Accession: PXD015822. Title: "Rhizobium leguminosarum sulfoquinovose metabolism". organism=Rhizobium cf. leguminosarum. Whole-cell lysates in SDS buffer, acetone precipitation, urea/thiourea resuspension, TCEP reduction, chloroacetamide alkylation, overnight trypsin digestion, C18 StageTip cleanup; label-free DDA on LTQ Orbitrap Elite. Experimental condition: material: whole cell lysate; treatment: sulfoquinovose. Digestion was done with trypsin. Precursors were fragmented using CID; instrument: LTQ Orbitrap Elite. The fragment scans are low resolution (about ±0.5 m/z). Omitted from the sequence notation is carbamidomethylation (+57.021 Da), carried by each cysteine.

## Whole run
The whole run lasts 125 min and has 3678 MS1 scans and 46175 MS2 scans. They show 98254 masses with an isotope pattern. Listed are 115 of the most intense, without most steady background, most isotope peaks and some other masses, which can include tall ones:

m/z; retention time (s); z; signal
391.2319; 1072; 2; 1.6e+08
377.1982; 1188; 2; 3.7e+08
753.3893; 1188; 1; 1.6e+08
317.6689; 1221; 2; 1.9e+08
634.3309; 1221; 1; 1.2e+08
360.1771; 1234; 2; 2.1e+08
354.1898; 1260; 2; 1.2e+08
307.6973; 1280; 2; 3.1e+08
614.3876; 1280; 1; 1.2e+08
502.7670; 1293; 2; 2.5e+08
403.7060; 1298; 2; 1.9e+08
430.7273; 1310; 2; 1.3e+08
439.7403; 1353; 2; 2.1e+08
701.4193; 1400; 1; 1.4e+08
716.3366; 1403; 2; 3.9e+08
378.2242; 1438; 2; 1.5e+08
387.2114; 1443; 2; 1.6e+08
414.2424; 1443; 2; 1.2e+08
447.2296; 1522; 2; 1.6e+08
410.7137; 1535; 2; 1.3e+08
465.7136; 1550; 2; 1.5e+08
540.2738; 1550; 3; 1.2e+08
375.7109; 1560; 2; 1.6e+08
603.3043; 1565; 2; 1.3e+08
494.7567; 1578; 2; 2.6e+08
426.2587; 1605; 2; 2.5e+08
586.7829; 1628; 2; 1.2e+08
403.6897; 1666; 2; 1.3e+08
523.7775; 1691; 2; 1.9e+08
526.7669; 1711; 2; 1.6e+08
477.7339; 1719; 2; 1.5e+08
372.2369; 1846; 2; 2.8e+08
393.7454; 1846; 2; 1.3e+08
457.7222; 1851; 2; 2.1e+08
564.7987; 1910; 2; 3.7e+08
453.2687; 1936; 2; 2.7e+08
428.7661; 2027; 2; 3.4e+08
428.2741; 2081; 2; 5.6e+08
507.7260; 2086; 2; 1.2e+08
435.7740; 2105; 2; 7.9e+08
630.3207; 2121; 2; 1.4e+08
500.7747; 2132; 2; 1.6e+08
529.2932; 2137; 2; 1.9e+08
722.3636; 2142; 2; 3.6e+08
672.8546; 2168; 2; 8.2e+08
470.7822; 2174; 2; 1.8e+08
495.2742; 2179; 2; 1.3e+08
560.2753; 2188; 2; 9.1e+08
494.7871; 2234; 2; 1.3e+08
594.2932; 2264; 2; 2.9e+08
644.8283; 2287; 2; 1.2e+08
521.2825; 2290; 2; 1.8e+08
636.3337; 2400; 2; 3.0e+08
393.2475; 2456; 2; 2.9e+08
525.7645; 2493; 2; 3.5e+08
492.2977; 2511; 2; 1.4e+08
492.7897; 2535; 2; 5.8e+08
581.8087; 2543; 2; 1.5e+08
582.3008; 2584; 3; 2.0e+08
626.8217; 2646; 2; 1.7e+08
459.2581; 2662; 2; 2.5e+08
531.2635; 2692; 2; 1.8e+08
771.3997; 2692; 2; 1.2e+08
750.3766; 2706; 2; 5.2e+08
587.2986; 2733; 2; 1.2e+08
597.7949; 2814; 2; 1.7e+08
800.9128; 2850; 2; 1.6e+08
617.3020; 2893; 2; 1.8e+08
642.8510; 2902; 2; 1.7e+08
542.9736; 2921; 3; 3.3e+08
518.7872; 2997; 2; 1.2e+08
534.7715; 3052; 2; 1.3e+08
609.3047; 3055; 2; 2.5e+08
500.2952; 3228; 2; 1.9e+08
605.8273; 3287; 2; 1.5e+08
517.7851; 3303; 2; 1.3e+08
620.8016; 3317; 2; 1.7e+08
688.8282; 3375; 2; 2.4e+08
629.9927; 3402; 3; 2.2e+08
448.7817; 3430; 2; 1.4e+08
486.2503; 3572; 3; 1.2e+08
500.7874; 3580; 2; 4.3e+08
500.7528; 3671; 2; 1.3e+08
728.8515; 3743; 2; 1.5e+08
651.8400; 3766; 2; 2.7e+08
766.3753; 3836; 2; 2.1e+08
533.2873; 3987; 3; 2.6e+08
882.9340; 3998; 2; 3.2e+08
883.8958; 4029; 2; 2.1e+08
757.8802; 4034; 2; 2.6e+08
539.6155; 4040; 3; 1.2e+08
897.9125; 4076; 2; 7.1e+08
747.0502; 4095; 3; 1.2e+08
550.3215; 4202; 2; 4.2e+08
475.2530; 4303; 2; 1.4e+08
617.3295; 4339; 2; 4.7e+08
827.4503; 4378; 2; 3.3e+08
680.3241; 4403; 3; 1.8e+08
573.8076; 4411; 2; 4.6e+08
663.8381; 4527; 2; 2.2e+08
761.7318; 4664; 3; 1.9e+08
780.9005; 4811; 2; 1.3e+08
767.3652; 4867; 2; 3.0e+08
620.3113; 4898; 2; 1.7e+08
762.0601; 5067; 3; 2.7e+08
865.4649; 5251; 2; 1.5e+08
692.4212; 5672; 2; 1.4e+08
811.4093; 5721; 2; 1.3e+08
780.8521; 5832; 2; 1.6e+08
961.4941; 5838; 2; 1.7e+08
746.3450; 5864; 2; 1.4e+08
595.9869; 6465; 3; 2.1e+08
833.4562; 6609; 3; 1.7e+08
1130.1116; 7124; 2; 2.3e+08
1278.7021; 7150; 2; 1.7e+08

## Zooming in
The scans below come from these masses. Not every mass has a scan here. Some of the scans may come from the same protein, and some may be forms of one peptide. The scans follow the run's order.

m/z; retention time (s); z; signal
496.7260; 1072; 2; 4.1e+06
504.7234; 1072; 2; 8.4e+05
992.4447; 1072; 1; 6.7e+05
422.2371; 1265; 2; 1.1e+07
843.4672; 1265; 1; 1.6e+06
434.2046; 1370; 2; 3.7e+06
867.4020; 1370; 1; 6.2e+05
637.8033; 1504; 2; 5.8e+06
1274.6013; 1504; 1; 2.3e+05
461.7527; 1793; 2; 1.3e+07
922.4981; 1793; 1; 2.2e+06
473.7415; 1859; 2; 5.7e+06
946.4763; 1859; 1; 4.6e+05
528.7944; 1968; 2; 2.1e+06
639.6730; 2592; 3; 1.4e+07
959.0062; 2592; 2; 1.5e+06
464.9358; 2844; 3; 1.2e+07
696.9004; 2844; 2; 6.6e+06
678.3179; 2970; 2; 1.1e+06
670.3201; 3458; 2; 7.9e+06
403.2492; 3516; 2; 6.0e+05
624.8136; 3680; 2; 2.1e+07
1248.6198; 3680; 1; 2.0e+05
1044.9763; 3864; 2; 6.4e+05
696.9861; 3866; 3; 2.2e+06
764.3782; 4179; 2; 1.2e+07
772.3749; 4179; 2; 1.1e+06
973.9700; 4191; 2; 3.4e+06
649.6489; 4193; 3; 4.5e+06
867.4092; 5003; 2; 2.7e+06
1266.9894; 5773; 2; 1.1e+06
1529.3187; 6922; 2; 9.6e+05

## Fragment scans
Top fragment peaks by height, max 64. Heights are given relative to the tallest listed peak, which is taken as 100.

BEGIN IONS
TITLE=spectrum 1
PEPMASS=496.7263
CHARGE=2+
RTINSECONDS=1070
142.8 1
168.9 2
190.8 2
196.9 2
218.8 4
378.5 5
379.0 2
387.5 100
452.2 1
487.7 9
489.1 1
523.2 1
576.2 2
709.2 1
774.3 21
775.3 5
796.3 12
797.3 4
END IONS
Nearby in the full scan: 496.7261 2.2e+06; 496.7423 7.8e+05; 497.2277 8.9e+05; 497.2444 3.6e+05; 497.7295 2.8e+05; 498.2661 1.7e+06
Call: SMPTSGAADR
Chance of being right: 90%
Source protein: phosphoglucomutase (alpha-D-glucose-1,6-bisphosphate-dependent) (pgm, A0A2Z4YH63, Rhizobium leguminosarum)
Ions assigned:
a2: 190.8
b2: 218.8
y8-H2O²⁺: 378.5
y8²⁺: 387.5
parent-H2O²⁺: 487.7
y8: 774.3
y8 M+1: 775.3

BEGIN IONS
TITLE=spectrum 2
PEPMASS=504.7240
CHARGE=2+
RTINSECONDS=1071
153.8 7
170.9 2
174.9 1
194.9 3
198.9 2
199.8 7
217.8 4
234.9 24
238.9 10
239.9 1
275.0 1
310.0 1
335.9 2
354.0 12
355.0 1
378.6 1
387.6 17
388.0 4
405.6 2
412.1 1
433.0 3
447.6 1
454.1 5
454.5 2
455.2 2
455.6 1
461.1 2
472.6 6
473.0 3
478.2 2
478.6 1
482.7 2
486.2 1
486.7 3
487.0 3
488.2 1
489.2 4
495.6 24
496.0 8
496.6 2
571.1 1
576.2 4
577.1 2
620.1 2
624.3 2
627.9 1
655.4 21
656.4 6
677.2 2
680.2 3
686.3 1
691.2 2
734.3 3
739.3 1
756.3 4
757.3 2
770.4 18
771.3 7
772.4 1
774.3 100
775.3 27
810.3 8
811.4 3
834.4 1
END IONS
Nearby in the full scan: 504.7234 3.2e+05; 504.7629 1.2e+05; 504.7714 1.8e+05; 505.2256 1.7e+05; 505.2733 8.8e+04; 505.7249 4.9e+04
Against scan 1, the neutral mass is about 16.00 Da heavier. The peaks in common include that scan's y8 and y8²⁺. Shifted by that mass: that scan's b2 to 234.9.
Call: SM[Oxidation]PTSGAADR
Chance of being right: 99%
Source protein: phosphoglucomutase (alpha-D-glucose-1,6-bisphosphate-dependent) (pgm, A0A2Z4YH63, Rhizobium leguminosarum)
Ions assigned:
b2: 234.9
y8²⁺: 387.6
b4: 433.0
y5: 489.2
parent-H2O²⁺: 495.6
y6: 576.2
y8-H2O: 756.3
y8: 774.3
y8 M+1: 775.3

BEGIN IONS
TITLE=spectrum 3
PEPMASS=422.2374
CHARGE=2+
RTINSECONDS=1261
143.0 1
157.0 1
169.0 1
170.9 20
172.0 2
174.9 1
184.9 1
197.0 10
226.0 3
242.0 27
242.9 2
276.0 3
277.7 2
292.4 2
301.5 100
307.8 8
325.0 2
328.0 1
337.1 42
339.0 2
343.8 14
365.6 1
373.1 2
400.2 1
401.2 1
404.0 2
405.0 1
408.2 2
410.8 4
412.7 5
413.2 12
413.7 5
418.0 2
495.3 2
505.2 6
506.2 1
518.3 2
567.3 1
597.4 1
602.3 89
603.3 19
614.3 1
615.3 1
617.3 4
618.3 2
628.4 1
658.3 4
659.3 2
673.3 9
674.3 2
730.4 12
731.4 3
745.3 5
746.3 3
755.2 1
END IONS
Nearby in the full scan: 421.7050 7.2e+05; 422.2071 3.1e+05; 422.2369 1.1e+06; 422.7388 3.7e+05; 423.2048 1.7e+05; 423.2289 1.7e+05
Call: LGAPSGSVR
Chance of being right: 90%
Source protein: phosphoglucomutase (alpha-D-glucose-1,6-bisphosphate-dependent) (pgm, A0A2Z4YH63, Rhizobium leguminosarum)
Ions assigned:
b2: 170.9
b3: 242.0
y6²⁺: 301.5
y7²⁺: 337.1
b4: 339.0
parent-H2O²⁺: 413.2
y5: 505.2
y5 M+1: 506.2
y6: 602.3
y6 M+1: 603.3
y7: 673.3
y7 M+1: 674.3
y8: 730.4
y8 M+1: 731.4

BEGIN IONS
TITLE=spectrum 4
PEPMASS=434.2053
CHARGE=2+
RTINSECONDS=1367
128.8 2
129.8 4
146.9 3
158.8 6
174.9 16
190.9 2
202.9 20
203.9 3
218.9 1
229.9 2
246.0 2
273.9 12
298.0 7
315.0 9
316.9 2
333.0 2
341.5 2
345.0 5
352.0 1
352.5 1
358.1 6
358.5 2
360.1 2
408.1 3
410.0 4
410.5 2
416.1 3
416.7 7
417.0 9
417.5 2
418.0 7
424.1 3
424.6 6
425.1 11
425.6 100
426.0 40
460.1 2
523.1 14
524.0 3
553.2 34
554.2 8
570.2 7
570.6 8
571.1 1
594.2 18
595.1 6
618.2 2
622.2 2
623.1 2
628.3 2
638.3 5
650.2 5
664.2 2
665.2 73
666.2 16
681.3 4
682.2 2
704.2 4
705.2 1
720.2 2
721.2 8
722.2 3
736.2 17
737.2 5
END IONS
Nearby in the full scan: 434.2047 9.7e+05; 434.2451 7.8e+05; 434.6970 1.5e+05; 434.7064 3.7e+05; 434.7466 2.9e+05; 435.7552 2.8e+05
Call: MAAAN[Deamidated]GFGK
Chance of being right: 99%
Source protein: phosphoglucomutase (alpha-D-glucose-1,6-bisphosphate-dependent) (pgm, A0A2Z4YH63, Rhizobium leguminosarum)
Ions assigned:
y1: 146.9
a2: 174.9
b2: 202.9
b3: 273.9
b4: 345.0
y4: 408.1
parent-H2O²⁺: 425.1
parent-NH3²⁺: 426.0
b5: 460.1
y5: 523.1
y5 M+1: 524.0
y6: 594.2
y6 M+1: 595.1
b7: 664.2
y7: 665.2
y7 M+1: 666.2
b8-NH3: 704.2
b8-NH3 M+1: 705.2
b8: 721.2
b8 M+1: 722.2
y8: 736.2
y8 M+1: 737.2

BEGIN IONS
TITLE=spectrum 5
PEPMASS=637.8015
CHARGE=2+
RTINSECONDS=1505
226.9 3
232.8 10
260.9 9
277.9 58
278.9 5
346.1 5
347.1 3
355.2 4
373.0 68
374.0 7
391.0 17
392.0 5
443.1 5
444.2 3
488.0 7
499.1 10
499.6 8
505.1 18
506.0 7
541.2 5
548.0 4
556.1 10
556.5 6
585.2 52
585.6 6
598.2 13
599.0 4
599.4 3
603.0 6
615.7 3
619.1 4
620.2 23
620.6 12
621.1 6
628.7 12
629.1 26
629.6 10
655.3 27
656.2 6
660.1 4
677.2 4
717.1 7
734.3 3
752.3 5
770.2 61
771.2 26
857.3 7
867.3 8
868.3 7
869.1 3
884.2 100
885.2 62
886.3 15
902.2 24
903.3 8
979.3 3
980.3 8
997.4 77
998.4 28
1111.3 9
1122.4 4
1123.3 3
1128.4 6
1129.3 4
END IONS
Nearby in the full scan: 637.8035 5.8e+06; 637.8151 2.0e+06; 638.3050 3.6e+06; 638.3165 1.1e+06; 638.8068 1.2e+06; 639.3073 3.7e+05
Call: YNINN[Deamidated]GGPAPEK
Chance of being right: 99%
Source protein: phosphoglucomutase (alpha-D-glucose-1,6-bisphosphate-dependent) (pgm, A0A2Z4YH63, Rhizobium leguminosarum)
Ions assigned:
b2-NH3: 260.9
b2: 277.9
y3: 373.0
b3: 391.0
b3 M+1: 392.0
b4-NH3: 488.0
y10²⁺: 499.1
b4: 505.1
b4 M+1: 506.0
y5: 541.2
y11²⁺: 556.1
y6: 598.2
y6 M+1: 599.0
b5-NH3: 603.0
b5: 620.2
parent-H2O²⁺: 628.7
y7: 655.3
y7 M+1: 656.2
b6-NH3: 660.1
b6: 677.2
b7-NH3: 717.1
b7: 734.3
y8-H2O: 752.3
y8: 770.2
y8 M+1: 771.2
y9-NH3: 867.3
y9: 884.2
y9 M+1: 885.2
b9: 902.2
b9 M+1: 903.3
y10-H2O: 979.3
y10-NH3: 980.3
y10: 997.4
y10 M+1: 998.4
y11 or b11-NH3: 1111.3
b11: 1128.4
b11 M+1: 1129.3

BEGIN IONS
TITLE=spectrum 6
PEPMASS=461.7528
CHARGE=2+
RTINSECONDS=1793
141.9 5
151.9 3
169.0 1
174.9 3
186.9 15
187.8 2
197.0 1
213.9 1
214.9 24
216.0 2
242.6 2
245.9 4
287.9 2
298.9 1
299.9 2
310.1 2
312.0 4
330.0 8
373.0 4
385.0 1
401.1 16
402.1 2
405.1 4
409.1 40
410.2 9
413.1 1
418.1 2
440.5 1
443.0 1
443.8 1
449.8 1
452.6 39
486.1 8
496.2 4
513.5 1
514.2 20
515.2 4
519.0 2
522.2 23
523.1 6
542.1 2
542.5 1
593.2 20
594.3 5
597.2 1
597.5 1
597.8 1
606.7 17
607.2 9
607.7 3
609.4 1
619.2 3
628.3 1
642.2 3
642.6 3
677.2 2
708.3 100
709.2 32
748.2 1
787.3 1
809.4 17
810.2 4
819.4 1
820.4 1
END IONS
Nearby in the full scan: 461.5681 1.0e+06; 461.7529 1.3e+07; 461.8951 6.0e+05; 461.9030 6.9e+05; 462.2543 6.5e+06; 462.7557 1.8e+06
Call: ITDAIYAR
Chance of being right: 99%
Source protein: phosphoglucomutase (alpha-D-glucose-1,6-bisphosphate-dependent) (pgm, A0A2Z4YH63, Rhizobium leguminosarum)
Ions assigned:
y1: 174.9
a2: 186.9
b2: 214.9
y2: 245.9
b3-H2O: 312.0
b3: 330.0
b4: 401.1
b4 M+1: 402.1
y7²⁺: 405.1
y3: 409.1
y3 M+1: 410.2
parent-H2O²⁺: 452.6
b5-H2O: 496.2
b5: 514.2
b5 M+1: 515.2
y4: 522.2
y4 M+1: 523.1
y5: 593.2
y5 M+1: 594.3
y6: 708.3
y6 M+1: 709.2
y7: 809.4
y7 M+1: 810.2

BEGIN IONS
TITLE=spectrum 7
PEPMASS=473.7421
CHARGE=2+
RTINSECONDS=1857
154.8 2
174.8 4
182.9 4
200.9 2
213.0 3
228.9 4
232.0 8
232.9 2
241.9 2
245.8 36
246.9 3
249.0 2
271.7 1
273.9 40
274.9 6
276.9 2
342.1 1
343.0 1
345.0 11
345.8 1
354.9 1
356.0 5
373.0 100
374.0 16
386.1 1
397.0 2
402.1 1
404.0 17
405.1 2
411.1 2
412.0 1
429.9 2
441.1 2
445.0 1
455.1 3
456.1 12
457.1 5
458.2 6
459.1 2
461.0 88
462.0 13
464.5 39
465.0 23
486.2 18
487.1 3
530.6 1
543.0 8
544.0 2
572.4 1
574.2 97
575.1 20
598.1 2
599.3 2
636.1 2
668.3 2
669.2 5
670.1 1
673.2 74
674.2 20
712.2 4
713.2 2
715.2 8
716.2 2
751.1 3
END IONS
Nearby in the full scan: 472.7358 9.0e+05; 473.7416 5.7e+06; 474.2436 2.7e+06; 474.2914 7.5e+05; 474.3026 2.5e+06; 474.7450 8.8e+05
Call: CLVIGGDGR
Chance of being right: 99%
Source protein: phosphoglucomutase (alpha-D-glucose-1,6-bisphosphate-dependent) (pgm, A0A2Z4YH63, Rhizobium leguminosarum)
Ions assigned:
y1: 174.8
y2: 232.0
a2: 245.8
b2: 273.9
a3: 345.0
b3-NH3: 356.0
b3: 373.0
b3 M+1: 374.0
y4: 404.0
y4 M+1: 405.1
a4: 458.2
y5: 461.0
y5 M+1: 462.0
parent-H2O²⁺: 464.5
b4: 486.2
b4 M+1: 487.1
b5: 543.0
b5 M+1: 544.0
y6: 574.2
y6 M+1: 575.1
y7: 673.2
y7 M+1: 674.2
b7: 715.2
b7 M+1: 716.2

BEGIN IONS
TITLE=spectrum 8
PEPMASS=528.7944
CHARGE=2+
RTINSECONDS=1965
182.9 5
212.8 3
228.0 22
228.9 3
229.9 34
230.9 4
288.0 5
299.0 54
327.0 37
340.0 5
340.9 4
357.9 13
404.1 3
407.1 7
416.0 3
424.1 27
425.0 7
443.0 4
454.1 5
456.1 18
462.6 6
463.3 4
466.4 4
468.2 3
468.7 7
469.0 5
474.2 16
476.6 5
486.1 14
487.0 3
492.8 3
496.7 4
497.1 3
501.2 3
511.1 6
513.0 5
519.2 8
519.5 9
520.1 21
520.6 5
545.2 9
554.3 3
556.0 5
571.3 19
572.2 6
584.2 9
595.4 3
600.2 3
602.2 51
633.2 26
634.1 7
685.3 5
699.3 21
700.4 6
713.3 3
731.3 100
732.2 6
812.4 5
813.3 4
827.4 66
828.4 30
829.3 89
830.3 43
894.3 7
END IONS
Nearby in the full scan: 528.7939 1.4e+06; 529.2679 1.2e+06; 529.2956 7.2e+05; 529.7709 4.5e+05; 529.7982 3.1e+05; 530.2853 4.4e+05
Call: KVPVFQQPN
Chance of being right: 99%
Source protein: phosphoglucomutase (alpha-D-glucose-1,6-bisphosphate-dependent) (pgm, A0A2Z4YH63, Rhizobium leguminosarum)
Ions assigned:
b2: 228.0
y2: 229.9
y3-H2O: 340.0
y3: 357.9
b4-NH3: 407.1
b4: 424.1
b4 M+1: 425.0
y4: 486.1
y4 M+1: 487.0
parent-H2O²⁺: 519.5
b5: 571.3
b5 M+1: 572.2
y5: 633.2
y5 M+1: 634.1
b6: 699.3
b6 M+1: 700.4
b7: 827.4
b7 M+1: 828.4
y7: 829.3
y7 M+1: 830.3

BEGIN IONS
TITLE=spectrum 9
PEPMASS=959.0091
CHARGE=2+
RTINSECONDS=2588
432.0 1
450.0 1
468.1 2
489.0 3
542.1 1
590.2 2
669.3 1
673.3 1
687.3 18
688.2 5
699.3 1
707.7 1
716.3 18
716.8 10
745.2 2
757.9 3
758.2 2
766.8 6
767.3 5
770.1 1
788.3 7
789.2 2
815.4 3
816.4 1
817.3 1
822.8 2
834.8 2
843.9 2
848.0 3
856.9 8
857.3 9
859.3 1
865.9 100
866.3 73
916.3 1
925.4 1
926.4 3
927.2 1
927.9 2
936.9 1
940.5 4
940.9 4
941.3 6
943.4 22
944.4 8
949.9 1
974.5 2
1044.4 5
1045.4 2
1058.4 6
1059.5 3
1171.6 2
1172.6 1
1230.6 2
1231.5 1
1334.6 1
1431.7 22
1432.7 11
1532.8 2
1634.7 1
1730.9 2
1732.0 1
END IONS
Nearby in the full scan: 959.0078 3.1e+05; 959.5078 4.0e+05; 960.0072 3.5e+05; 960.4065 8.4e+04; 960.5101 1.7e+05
Call: SVPTTPYLDQKPGTSGLR
Chance of being right: 99%
Source protein: phosphoglucomutase (alpha-D-glucose-1,6-bisphosphate-dependent) (pgm, A0A2Z4YH63, Rhizobium leguminosarum)
Ions assigned:
y7: 687.3
y7 M+1: 688.2
y13²⁺: 716.3
y14-H2O²⁺: 757.9
y14²⁺: 766.8
y8: 815.4
y8 M+1: 816.4
y16-H2O²⁺: 856.9
y16²⁺: 865.9
y9-NH3: 926.4
y9: 943.4
y9 M+1: 944.4
y10: 1058.4
y10 M+1: 1059.5
y11: 1171.6
y11 M+1: 1172.6
b11: 1230.6
b11 M+1: 1231.5
y13: 1431.7
y13 M+1: 1432.7

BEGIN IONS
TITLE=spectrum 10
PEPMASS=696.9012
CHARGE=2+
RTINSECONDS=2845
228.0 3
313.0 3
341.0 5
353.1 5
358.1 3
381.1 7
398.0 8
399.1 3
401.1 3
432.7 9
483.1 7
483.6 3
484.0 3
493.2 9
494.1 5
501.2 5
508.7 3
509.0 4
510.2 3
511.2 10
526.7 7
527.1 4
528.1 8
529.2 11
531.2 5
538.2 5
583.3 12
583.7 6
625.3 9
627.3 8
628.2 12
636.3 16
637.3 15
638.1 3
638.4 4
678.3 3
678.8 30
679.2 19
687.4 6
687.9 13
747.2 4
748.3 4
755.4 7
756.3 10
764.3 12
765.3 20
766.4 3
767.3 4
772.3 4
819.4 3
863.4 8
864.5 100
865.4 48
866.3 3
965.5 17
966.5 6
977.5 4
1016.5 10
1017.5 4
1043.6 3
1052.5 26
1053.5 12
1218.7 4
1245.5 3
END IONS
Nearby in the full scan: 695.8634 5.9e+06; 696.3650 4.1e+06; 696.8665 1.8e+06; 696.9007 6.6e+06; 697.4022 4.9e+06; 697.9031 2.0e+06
Call: GGILSTPAASHIIR
Chance of being right: 99%
Source protein: phosphoglucomutase (alpha-D-glucose-1,6-bisphosphate-dependent) (pgm, A0A2Z4YH63, Rhizobium leguminosarum)
Ions assigned:
b3: 228.0
y3: 401.1
y8²⁺: 432.7
a6: 501.2
b6-H2O: 511.2
b6: 529.2
y4: 538.2
y11²⁺: 583.3
y5: 625.3
parent-H2O²⁺: 687.9
y7: 767.3
y8: 864.5
y8 M+1: 865.4
y9: 965.5
y9 M+1: 966.5
y10: 1052.5
y10 M+1: 1053.5
b13: 1218.7

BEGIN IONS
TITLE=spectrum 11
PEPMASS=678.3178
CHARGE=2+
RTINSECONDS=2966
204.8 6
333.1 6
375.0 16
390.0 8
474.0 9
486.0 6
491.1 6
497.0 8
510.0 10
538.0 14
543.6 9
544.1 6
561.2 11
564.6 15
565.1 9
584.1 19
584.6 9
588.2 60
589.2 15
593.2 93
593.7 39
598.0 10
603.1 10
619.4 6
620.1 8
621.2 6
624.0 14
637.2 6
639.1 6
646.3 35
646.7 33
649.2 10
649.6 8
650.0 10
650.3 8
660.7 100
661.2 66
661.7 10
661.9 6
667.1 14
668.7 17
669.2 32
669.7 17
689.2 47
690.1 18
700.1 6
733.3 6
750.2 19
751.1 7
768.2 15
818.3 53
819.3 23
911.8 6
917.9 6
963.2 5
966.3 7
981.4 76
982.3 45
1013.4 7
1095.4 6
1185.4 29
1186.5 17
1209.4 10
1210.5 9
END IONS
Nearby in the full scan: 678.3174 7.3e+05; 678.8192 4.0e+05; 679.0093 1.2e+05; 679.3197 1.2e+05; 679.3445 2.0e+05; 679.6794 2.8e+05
Call: GIGM[Oxidation]YETPTGWK
Chance of being right: 99%
Source protein: phosphoglucomutase (alpha-D-glucose-1,6-bisphosphate-dependent) (pgm, A0A2Z4YH63, Rhizobium leguminosarum)
Ions assigned:
y2: 333.1
b4: 375.0
y3: 390.0
y4-NH3: 474.0
y4: 491.1
a5: 510.0
b5: 538.0
y9²⁺: 564.6
y10-H2O²⁺: 584.1
y5: 588.2
y5 M+1: 589.2
y10²⁺: 593.2
a6: 639.1
b6-H2O: 649.2
y11²⁺: 649.6
b6: 667.1
parent-H2O²⁺: 669.2
y6: 689.2
y6 M+1: 690.1
b7-H2O: 750.2
b7-H2O M+1: 751.1
b7: 768.2
y7: 818.3
y7 M+1: 819.3
y8-H2O: 963.2
b9: 966.3
y8: 981.4
y8 M+1: 982.3
y10: 1185.4
y10 M+1: 1186.5
b11: 1209.4
b11 M+1: 1210.5

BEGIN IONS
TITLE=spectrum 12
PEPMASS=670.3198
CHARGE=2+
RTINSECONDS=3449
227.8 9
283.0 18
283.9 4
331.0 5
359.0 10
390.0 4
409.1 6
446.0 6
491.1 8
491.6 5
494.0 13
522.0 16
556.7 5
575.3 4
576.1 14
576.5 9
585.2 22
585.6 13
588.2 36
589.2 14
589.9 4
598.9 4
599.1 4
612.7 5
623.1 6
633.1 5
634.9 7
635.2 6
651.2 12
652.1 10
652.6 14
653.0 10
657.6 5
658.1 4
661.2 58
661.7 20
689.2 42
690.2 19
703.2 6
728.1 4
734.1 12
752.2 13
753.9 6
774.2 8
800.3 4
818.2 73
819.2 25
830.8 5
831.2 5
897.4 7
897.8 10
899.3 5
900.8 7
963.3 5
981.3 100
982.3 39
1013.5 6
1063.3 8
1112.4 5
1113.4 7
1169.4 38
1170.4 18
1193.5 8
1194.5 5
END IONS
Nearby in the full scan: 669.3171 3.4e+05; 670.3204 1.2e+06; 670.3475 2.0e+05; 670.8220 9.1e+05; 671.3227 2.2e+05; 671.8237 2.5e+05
Compared with scan 11, the neutral mass is about 16.00 Da lighter. The peaks in common include scan 11's y3, y4, y5, y6, y7 and y8. Moved by the same mass: that scan's b4 to 359.0, b5 to 522.0, b6 to 651.2, b7 to 752.2, b11 to 1193.5.
Call: GIGMYETPTGWK
Chance of being right: 99%
Source protein: phosphoglucomutase (alpha-D-glucose-1,6-bisphosphate-dependent) (pgm, A0A2Z4YH63, Rhizobium leguminosarum)
Ions assigned:
a4: 331.0
b4: 359.0
y3: 390.0
y4: 491.1
a5: 494.0
b5: 522.0
y9²⁺: 556.7
y10-H2O²⁺: 576.1
y10²⁺: 585.2
y5: 588.2
y5 M+1: 589.2
a6: 623.1
b6-H2O: 633.1
b6: 651.2
parent-H2O²⁺: 661.2
y6: 689.2
y6 M+1: 690.2
b7-H2O: 734.1
b7: 752.2
y7-H2O: 800.3
y7: 818.2
y7 M+1: 819.2
b8-H2O: 831.2
y8-H2O: 963.3
y8: 981.3
y8 M+1: 982.3
y9: 1112.4
y10: 1169.4
y10 M+1: 1170.4
b11: 1193.5
b11 M+1: 1194.5

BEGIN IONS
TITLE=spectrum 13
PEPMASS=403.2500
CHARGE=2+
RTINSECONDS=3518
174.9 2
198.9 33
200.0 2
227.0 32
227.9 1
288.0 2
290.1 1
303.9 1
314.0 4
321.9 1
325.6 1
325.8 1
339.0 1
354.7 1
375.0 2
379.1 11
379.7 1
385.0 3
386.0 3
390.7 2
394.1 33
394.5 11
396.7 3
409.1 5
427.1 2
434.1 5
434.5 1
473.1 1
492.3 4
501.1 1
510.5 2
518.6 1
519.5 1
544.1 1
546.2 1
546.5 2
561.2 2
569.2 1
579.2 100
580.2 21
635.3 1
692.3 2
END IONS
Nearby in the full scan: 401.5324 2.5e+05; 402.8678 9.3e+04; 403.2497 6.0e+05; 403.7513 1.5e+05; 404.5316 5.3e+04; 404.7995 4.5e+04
Call: LISLGFR
Chance of being right: 90%
Source protein: phosphoglucomutase (alpha-D-glucose-1,6-bisphosphate-dependent) (pgm, A0A2Z4YH63, Rhizobium leguminosarum)
Ions assigned:
a2: 198.9
b2: 227.0
b3: 314.0
y3: 379.1
parent-H2O²⁺: 394.1
b4-H2O: 409.1
y4: 492.3
y5: 579.2
y5 M+1: 580.2
y6: 692.3

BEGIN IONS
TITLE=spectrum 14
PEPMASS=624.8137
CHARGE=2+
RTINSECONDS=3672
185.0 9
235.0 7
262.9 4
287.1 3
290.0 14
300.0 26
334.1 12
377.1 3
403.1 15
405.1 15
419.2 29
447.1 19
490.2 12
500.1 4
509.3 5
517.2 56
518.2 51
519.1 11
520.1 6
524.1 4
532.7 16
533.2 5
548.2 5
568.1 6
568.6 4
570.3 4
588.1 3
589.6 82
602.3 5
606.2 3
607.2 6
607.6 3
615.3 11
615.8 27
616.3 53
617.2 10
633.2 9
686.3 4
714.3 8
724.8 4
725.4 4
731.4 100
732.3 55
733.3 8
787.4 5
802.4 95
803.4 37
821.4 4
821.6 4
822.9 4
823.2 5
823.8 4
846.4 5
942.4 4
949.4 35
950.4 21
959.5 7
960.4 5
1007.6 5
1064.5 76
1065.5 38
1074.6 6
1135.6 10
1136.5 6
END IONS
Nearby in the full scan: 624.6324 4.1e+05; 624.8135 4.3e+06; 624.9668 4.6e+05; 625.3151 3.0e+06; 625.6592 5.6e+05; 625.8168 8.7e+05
Call: IADFADVNLDR
Chance of being right: 99%
Source protein: phosphoglucomutase (alpha-D-glucose-1,6-bisphosphate-dependent) (pgm, A0A2Z4YH63, Rhizobium leguminosarum)
Ions assigned:
b2: 185.0
y2: 290.0
b3: 300.0
y3: 403.1
a4: 419.2
b4: 447.1
a5: 490.2
y4: 517.2
y9²⁺: 532.7
b6-H2O: 615.3
parent-H2O²⁺: 615.8
y5: 616.3
y5 M+1: 617.2
b6: 633.2
b7-H2O or y6-NH3: 714.3
y6: 731.4
y7: 802.4
y7 M+1: 803.4
b8: 846.4
b9-NH3: 942.4
y8: 949.4
y8 M+1: 950.4
b9: 959.5
b9 M+1: 960.4
y9: 1064.5
y9 M+1: 1065.5
b10: 1074.6
y10: 1135.6
y10 M+1: 1136.5

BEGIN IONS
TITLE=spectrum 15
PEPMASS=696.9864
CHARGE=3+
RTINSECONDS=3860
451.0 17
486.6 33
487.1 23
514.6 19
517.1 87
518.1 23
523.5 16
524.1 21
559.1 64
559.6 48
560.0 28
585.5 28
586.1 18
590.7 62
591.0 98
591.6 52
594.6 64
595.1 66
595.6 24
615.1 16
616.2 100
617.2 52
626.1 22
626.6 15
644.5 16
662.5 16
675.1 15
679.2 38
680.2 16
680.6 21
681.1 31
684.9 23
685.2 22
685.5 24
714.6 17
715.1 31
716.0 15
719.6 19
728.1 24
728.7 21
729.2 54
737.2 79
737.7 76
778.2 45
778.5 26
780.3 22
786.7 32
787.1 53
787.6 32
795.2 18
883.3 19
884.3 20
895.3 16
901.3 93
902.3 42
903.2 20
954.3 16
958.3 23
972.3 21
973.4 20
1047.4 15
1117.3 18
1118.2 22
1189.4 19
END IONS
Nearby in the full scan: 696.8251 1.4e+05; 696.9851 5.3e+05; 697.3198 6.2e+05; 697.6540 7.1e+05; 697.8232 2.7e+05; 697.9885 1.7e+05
Call: HDYEGLDTDAAN[Deamidated]GLVDNLR
Chance of being right: 75%
Also possible: anything else, probability 25%
Source protein: phosphoglucomutase (alpha-D-glucose-1,6-bisphosphate-dependent) (pgm, A0A2Z4YH63, Rhizobium leguminosarum), if the peptide is right
Ions assigned:
y9²⁺: 486.6
b9-H2O²⁺: 514.6
y4: 517.1
y4 M+1: 518.1
b9²⁺: 523.5
b10²⁺: 559.1
b11²⁺: 595.1
y5: 616.2
y5 M+1: 617.2
b13²⁺: 681.1
b6: 715.1
b6 M+1: 716.0
y6: 729.2
b14²⁺: 737.2
b15²⁺: 787.1
y8-H2O: 883.3
y8-NH3: 884.3
y8: 901.3
y8 M+1: 902.3
b18²⁺: 958.3
y9: 972.3
b10: 1117.3

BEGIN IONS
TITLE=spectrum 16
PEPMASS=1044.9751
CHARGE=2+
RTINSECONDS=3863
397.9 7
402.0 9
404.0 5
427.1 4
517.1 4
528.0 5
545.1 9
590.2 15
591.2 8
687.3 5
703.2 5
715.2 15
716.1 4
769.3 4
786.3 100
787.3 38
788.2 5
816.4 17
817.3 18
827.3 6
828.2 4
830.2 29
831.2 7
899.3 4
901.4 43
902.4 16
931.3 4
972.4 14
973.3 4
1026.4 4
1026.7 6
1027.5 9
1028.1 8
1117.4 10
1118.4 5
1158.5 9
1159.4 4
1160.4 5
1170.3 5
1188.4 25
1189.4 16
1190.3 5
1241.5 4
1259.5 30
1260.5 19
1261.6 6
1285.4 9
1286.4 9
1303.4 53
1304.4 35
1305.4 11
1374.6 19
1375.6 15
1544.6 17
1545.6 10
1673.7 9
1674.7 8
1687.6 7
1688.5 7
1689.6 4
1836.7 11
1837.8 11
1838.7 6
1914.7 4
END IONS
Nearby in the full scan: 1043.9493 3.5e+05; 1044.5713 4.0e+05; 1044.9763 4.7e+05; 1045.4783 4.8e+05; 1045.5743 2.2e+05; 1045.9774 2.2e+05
Call: HDYEGLDTDAAN[Deamidated]GLVDNLR
Chance of being right: 99%
Source protein: phosphoglucomutase (alpha-D-glucose-1,6-bisphosphate-dependent) (pgm, A0A2Z4YH63, Rhizobium leguminosarum)
Ions assigned:
b3-H2O: 397.9
y3: 402.0
b4-NH3: 528.0
b4: 545.1
a6: 687.3
b6: 715.2
b6 M+1: 716.1
y7-NH3: 769.3
y7: 786.3
y7 M+1: 787.3
b7: 830.2
b7 M+1: 831.2
y8: 901.4
y8 M+1: 902.4
b8: 931.3
y9: 972.4
y9 M+1: 973.3
y10-NH3: 1026.4
b10: 1117.4
b10 M+1: 1118.4
y11: 1158.5
y11 M+1: 1159.4
a11: 1160.4
b11-H2O: 1170.3
b11: 1188.4
b11 M+1: 1189.4
y12-H2O: 1241.5
y12: 1259.5
y12 M+1: 1260.5
b12-H2O: 1285.4
b12-NH3: 1286.4
b12: 1303.4
b12 M+1: 1304.4
y13: 1374.6
y13 M+1: 1375.6
y15: 1544.6
y15 M+1: 1545.6
y16: 1673.7
y16 M+1: 1674.7
b16: 1687.6
b16 M+1: 1688.5
y17: 1836.7
y17 M+1: 1837.8
b18: 1914.7

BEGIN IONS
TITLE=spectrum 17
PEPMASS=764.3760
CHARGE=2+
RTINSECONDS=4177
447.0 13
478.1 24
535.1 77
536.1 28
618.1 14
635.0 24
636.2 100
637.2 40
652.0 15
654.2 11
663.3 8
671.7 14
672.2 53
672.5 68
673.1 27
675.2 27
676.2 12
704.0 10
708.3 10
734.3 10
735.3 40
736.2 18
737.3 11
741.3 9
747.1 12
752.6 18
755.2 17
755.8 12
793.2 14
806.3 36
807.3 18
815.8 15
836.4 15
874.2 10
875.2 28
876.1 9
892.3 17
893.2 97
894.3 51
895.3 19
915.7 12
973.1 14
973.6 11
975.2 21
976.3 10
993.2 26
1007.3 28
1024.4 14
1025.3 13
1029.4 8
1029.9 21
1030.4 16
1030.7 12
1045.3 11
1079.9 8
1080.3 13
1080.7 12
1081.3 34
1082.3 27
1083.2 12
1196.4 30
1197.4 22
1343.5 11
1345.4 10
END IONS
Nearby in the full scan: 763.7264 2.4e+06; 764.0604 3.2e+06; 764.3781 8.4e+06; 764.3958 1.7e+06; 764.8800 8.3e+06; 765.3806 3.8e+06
Call: IAFDGMSAVTGPYAK
Chance of being right: 99%
Source protein: phosphoglucomutase (alpha-D-glucose-1,6-bisphosphate-dependent) (pgm, A0A2Z4YH63, Rhizobium leguminosarum)
Ions assigned:
b4: 447.0
y4: 478.1
y5: 535.1
y5 M+1: 536.1
b6: 635.0
y6: 636.2
y6 M+1: 637.2
y13²⁺: 672.5
y7: 735.3
y7 M+1: 736.2
parent-H2O²⁺: 755.2
b8: 793.2
y8: 806.3
y8 M+1: 807.3
b9-H2O: 874.2
b9: 892.3
y9: 893.2
y9 M+1: 894.3
b10-H2O: 975.2
b10-H2O M+1: 976.3
y10-NH3: 1007.3
y10: 1024.4
y11: 1081.3
y11 M+1: 1082.3
y12: 1196.4
y12 M+1: 1197.4
y13: 1343.5

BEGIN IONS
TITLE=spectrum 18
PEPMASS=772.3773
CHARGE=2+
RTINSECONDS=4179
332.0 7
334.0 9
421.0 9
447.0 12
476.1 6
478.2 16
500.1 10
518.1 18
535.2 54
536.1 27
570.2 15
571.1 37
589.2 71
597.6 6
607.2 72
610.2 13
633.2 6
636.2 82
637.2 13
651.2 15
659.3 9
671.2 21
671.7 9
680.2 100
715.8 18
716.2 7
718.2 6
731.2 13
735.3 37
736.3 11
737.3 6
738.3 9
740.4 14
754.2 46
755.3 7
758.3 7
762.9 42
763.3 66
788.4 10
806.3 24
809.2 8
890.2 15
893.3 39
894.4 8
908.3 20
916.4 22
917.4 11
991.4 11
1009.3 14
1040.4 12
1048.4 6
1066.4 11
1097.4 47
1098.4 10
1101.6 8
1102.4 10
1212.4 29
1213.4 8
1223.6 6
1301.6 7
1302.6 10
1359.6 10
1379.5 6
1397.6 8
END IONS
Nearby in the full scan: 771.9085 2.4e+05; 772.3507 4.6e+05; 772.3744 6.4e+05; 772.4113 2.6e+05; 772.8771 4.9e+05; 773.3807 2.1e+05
Against scan 17, this peptide measures about 16.00 Da heavier. The peaks in common include scan 17's b4, y4, y5, y6, y7, y8 and y9. Shifted by that mass: scan 17's b6 to 651.2, b8 to 809.2, b9 to 908.3, y10 to 1040.4, y11 to 1097.4.
Call: IAFDGM[Oxidation]SAVTGPYAK
Chance of being right: 99%
Source protein: phosphoglucomutase (alpha-D-glucose-1,6-bisphosphate-dependent) (pgm, A0A2Z4YH63, Rhizobium leguminosarum)
Ions assigned:
b3: 332.0
b4: 447.0
a5: 476.1
y4: 478.2
y5-NH3: 518.1
y5: 535.2
y12-H2O²⁺: 597.6
y12²⁺: 607.2
b6-H2O: 633.2
y6: 636.2
y6 M+1: 637.2
b6: 651.2
y13-H2O²⁺: 671.2
y13²⁺: 680.2
y14²⁺: 715.8
y7-NH3: 718.2
y7: 735.3
y7 M+1: 736.3
b7: 738.3
parent-H2O²⁺: 763.3
y8: 806.3
b8: 809.2
b9-H2O: 890.2
y9: 893.3
y9 M+1: 894.4
b9: 908.3
b10-H2O: 991.4
b10: 1009.3
y10: 1040.4
b11-H2O: 1048.4
b11: 1066.4
y11: 1097.4
y11 M+1: 1098.4
y12: 1212.4
y12 M+1: 1213.4
y13: 1359.6
b14-H2O: 1379.5
b14: 1397.6

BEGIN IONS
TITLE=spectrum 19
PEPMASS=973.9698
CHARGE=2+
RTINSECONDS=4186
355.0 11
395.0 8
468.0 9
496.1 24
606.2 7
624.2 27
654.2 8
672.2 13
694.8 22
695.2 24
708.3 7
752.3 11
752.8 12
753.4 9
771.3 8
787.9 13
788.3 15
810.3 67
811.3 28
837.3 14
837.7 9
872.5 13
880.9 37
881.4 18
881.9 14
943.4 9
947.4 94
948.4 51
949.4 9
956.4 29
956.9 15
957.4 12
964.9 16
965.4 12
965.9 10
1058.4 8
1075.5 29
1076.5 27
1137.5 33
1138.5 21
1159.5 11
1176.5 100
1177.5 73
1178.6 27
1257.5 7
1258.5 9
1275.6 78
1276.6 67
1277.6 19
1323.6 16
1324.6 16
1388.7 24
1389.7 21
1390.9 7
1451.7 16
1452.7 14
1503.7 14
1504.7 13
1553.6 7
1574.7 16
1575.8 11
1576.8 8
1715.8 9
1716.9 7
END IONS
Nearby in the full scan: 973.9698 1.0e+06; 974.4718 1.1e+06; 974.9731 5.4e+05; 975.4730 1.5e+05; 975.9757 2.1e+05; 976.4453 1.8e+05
Call: GESVADIVTQHWQTYGR
Chance of being right: 99%
Source protein: phosphoglucomutase (alpha-D-glucose-1,6-bisphosphate-dependent) (pgm, A0A2Z4YH63, Rhizobium leguminosarum)
Ions assigned:
b4-H2O: 355.0
y3: 395.0
y4: 496.1
y5-H2O: 606.2
y5: 624.2
b7-H2O: 654.2
b7: 672.2
y11²⁺: 694.8
y12²⁺: 752.3
b8: 771.3
y13²⁺: 787.9
y6: 810.3
y6 M+1: 811.3
y14²⁺: 837.3
b9: 872.5
y15²⁺: 880.9
y7: 947.4
y7 M+1: 948.4
parent-H2O²⁺: 964.9
y8-NH3: 1058.4
y8: 1075.5
b11: 1137.5
b11 M+1: 1138.5
y9-NH3: 1159.5
y9: 1176.5
y9 M+1: 1177.5
y10-H2O: 1257.5
y10-NH3: 1258.5
y10: 1275.6
y10 M+1: 1276.6
b12: 1323.6
b12 M+1: 1324.6
y11: 1388.7
y11 M+1: 1389.7
b13: 1451.7
b13 M+1: 1452.7
y12: 1503.7
y12 M+1: 1504.7
y13: 1574.7
y13 M+1: 1575.8
b15: 1715.8
b15 M+1: 1716.9

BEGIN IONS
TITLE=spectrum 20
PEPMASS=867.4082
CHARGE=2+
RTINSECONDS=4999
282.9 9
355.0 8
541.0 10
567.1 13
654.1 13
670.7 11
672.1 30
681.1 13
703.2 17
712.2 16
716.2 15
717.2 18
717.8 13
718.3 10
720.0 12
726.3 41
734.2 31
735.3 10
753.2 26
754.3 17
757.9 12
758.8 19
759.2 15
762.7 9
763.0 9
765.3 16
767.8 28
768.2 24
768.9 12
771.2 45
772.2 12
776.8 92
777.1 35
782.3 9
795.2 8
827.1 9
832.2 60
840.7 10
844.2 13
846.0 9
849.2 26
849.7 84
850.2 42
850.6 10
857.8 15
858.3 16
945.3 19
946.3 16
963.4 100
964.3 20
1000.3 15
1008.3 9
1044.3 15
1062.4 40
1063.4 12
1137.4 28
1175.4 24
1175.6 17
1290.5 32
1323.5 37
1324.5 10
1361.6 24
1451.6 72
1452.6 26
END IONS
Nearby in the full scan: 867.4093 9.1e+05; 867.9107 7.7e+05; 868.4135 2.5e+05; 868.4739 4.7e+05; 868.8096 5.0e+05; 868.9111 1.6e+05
Against scan 19, this peptide measures about 213.12 Da lighter. Recurring here: scan 19's b7, b8, b11, b12 and b13. Moved by the same mass: scan 19's y4 to 282.9 (y2 here), y7 to 734.2 (y5 here), y9 to 963.4 (y7 here), y10 to 1062.4 (y8 here), y11 to 1175.4 (y9 here).
Call: GESVADIVTQHWQTY
Chance of being right: 99%
Source protein: phosphoglucomutase (alpha-D-glucose-1,6-bisphosphate-dependent) (pgm, A0A2Z4YH63, Rhizobium leguminosarum)
Ions assigned:
y2: 282.9
b4-H2O: 355.0
b6-H2O: 541.0
b7: 672.1
y5-NH3: 717.2
b13²⁺: 726.3
y5: 734.2
y5 M+1: 735.3
b8-H2O: 753.2
b8: 771.2
b8 M+1: 772.2
b14²⁺: 776.8
parent-H2O²⁺: 858.3
y7-H2O: 945.3
y7: 963.4
y7 M+1: 964.3
b10: 1000.3
y8: 1062.4
y8 M+1: 1063.4
b11: 1137.4
y9: 1175.4
y10: 1290.5
b12: 1323.5
b12 M+1: 1324.5
y11: 1361.6
b13: 1451.6
b13 M+1: 1452.6

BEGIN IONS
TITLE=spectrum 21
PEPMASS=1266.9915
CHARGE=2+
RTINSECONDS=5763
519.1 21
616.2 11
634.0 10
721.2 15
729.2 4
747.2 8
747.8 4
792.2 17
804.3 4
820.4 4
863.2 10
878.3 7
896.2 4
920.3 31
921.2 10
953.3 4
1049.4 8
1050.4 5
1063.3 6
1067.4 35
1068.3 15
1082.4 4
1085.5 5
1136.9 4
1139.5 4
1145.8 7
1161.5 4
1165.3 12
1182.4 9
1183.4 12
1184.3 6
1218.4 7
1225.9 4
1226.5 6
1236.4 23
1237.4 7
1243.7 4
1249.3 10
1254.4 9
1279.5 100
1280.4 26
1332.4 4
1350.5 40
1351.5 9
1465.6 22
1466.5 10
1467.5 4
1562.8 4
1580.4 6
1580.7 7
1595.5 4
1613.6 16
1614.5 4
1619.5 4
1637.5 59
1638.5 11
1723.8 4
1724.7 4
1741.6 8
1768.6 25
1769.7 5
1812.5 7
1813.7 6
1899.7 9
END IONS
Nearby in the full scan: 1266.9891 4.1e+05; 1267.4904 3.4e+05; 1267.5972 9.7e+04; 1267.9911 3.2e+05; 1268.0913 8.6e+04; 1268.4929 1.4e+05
Call: ELFDEMMGDDAPDFGAASDGDGDR
Chance of being right: 99%
Source protein: phosphoglucomutase (alpha-D-glucose-1,6-bisphosphate-dependent) (pgm, A0A2Z4YH63, Rhizobium leguminosarum)
Ions assigned:
y5: 519.1
b5-H2O or y6-H2O: 616.2
y6 or b5: 634.0
y7: 721.2
b6-H2O: 747.2
y8: 792.2
y9: 863.2
b7-H2O: 878.3
b7: 896.2
y10: 920.3
y10 M+1: 921.2
b8: 953.3
y11-H2O: 1049.4
y21-H2O²⁺: 1063.3
y11: 1067.4
b9: 1068.3
y22-H2O²⁺: 1136.9
y22²⁺: 1145.8
b10-H2O or y12-NH3: 1165.3
y12: 1182.4
b10: 1183.4
b10 M+1: 1184.3
a11: 1226.5
b11-H2O: 1236.4
b11: 1254.4
y13: 1279.5
y13 M+1: 1280.4
y14-H2O: 1332.4
y14: 1350.5
b12: 1351.5
y15: 1465.6
y16: 1580.7
b14-H2O: 1595.5
b14: 1613.6
b14 M+1: 1614.5
y17-H2O: 1619.5
y17: 1637.5
y17 M+1: 1638.5
b16: 1741.6
y18: 1768.6
y18 M+1: 1769.7
b17: 1812.5
b17 M+1: 1813.7
y19 or b18: 1899.7

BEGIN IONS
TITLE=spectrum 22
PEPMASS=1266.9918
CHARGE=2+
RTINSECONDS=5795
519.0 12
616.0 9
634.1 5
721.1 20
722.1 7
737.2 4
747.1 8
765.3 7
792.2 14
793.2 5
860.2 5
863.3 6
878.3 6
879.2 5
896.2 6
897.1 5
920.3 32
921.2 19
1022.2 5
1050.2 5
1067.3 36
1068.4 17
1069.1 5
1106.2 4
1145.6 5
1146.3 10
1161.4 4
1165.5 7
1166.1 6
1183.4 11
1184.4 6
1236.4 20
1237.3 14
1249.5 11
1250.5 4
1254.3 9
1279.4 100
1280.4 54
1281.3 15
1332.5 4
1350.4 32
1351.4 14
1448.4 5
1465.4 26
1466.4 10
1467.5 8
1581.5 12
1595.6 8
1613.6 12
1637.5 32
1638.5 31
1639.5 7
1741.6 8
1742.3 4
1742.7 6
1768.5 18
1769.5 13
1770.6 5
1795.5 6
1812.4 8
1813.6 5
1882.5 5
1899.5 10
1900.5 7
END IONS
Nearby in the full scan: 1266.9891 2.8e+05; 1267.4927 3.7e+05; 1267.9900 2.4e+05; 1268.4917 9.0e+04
Same precursor as scan 21. The peaks in common include that scan's y10, y11, y13, y14, y15, y17, y18 and y22²⁺.
Call: ELFDEMMGDDAPDFGAASDGDGDR
Chance of being right: 99%
Source protein: phosphoglucomutase (alpha-D-glucose-1,6-bisphosphate-dependent) (pgm, A0A2Z4YH63, Rhizobium leguminosarum)
Ions assigned:
y5: 519.0
b5-H2O or y6-H2O: 616.0
y7: 721.1
y7 M+1: 722.1
a6: 737.2
b6-H2O: 747.1
b6: 765.3
y8: 792.2
y8 M+1: 793.2
y9: 863.3
b7-H2O: 878.3
b7: 896.2
y10: 920.3
y10 M+1: 921.2
b9-H2O: 1050.2
y11: 1067.3
y11 M+1: 1068.4
y22²⁺: 1146.3
b10: 1183.4
b10 M+1: 1184.4
b11-H2O: 1236.4
b11-H2O M+1: 1237.3
b11: 1254.3
y13: 1279.4
y13 M+1: 1280.4
y14-H2O: 1332.5
y14: 1350.4
y15: 1465.4
b13: 1466.4
b13 M+1: 1467.5
b14-H2O: 1595.6
b14: 1613.6
y17: 1637.5
y17 M+1: 1638.5
b16: 1741.6
y18: 1768.5
y18 M+1: 1769.5
b17-NH3: 1795.5
y19-NH3: 1882.5
y19: 1899.5
y19 M+1: 1900.5

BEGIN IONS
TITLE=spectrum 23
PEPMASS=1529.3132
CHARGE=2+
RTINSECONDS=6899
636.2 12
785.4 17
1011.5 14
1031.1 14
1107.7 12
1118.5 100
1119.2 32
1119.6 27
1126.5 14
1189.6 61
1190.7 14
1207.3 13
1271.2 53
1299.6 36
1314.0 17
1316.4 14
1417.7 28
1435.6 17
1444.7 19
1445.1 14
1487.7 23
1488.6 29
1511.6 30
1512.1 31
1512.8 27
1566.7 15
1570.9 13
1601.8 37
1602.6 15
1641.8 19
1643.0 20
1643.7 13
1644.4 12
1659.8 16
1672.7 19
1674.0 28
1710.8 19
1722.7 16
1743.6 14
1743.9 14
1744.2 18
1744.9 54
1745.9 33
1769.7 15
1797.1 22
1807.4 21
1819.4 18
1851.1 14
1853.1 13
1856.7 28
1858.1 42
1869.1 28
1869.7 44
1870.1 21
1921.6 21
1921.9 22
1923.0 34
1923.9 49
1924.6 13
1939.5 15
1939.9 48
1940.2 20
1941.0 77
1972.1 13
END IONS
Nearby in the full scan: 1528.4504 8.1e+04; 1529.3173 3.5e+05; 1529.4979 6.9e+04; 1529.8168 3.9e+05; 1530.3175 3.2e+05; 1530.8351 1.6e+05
Call: GIFVTPSDSLAILAANANLAPGYSGGLAGIAR
Chance of being right: 90%
Source protein: phosphoglucomutase (alpha-D-glucose-1,6-bisphosphate-dependent) (pgm, A0A2Z4YH63, Rhizobium leguminosarum)
Ions assigned:
y12: 1118.5
y13: 1189.6
y13 M+1: 1190.7
y16: 1487.7
b16: 1570.9
y17: 1601.8
b17: 1641.8
b17 M+1: 1643.0
y18: 1672.7
y19: 1743.9
b19: 1869.1
b20-H2O: 1921.9
b20-NH3: 1923.0
b20-NH3 M+1: 1923.9
b20: 1939.9

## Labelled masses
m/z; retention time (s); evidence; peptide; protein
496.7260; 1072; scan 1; SMPTSGAADR; pgm
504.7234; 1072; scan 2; SM[Oxidation]PTSGAADR; pgm
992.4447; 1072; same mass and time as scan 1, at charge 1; SMPTSGAADR; pgm
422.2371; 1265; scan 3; LGAPSGSVR; pgm
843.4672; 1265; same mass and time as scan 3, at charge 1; LGAPSGSVR; pgm
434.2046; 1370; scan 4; MAAAN[Deamidated]GFGK; pgm
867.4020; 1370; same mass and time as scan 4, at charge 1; MAAAN[Deamidated]GFGK; pgm
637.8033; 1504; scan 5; YNINN[Deamidated]GGPAPEK; pgm
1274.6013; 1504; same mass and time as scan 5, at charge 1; YNINN[Deamidated]GGPAPEK; pgm
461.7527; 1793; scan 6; ITDAIYAR; pgm
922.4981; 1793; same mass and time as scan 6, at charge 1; ITDAIYAR; pgm
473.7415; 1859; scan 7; CLVIGGDGR; pgm
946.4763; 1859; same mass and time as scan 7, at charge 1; CLVIGGDGR; pgm
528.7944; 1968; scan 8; KVPVFQQPN; pgm
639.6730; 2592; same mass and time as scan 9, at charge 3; SVPTTPYLDQKPGTSGLR; pgm
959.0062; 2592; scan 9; SVPTTPYLDQKPGTSGLR; pgm
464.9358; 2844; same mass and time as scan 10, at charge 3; GGILSTPAASHIIR; pgm
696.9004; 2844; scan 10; GGILSTPAASHIIR; pgm
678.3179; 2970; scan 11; GIGM[Oxidation]YETPTGWK; pgm
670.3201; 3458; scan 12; GIGMYETPTGWK; pgm
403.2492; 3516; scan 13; LISLGFR; pgm
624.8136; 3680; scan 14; IADFADVNLDR; pgm
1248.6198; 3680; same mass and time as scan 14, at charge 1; IADFADVNLDR; pgm
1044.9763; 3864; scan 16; HDYEGLDTDAAN[Deamidated]GLVDNLR; pgm
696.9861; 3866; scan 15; HDYEGLDTDAAN[Deamidated]GLVDNLR (uncertain); pgm, if the peptide is right
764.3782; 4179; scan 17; IAFDGMSAVTGPYAK; pgm
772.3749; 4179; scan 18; IAFDGM[Oxidation]SAVTGPYAK; pgm
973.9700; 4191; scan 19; GESVADIVTQHWQTYGR; pgm
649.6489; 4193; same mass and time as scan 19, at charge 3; GESVADIVTQHWQTYGR; pgm
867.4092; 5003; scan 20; GESVADIVTQHWQTY; pgm
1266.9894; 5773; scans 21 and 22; ELFDEMMGDDAPDFGAASDGDGDR; pgm
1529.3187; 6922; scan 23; GIFVTPSDSLAILAANANLAPGYSGGLAGIAR; pgm

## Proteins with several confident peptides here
- Scans 1, 2, 3, 4, 5, 6, 7, 8, 9, 10, 11, 12, 13, 14, 16, 17, 18, 19, 20, 21, 22 and 23: 18 peptides of phosphoglucomutase (alpha-D-glucose-1,6-bisphosphate-dependent) (pgm, A0A2Z4YH63, Rhizobium leguminosarum). These scans cover residues 4-21, 23-31, 51-59, 72-80, 86-99, 126-145, 154-164, 201-222, 229-237, 259-282, 289-330, 336-347, 393-409 and 415-433 of its 543 residues. Scan 15 may belong here too.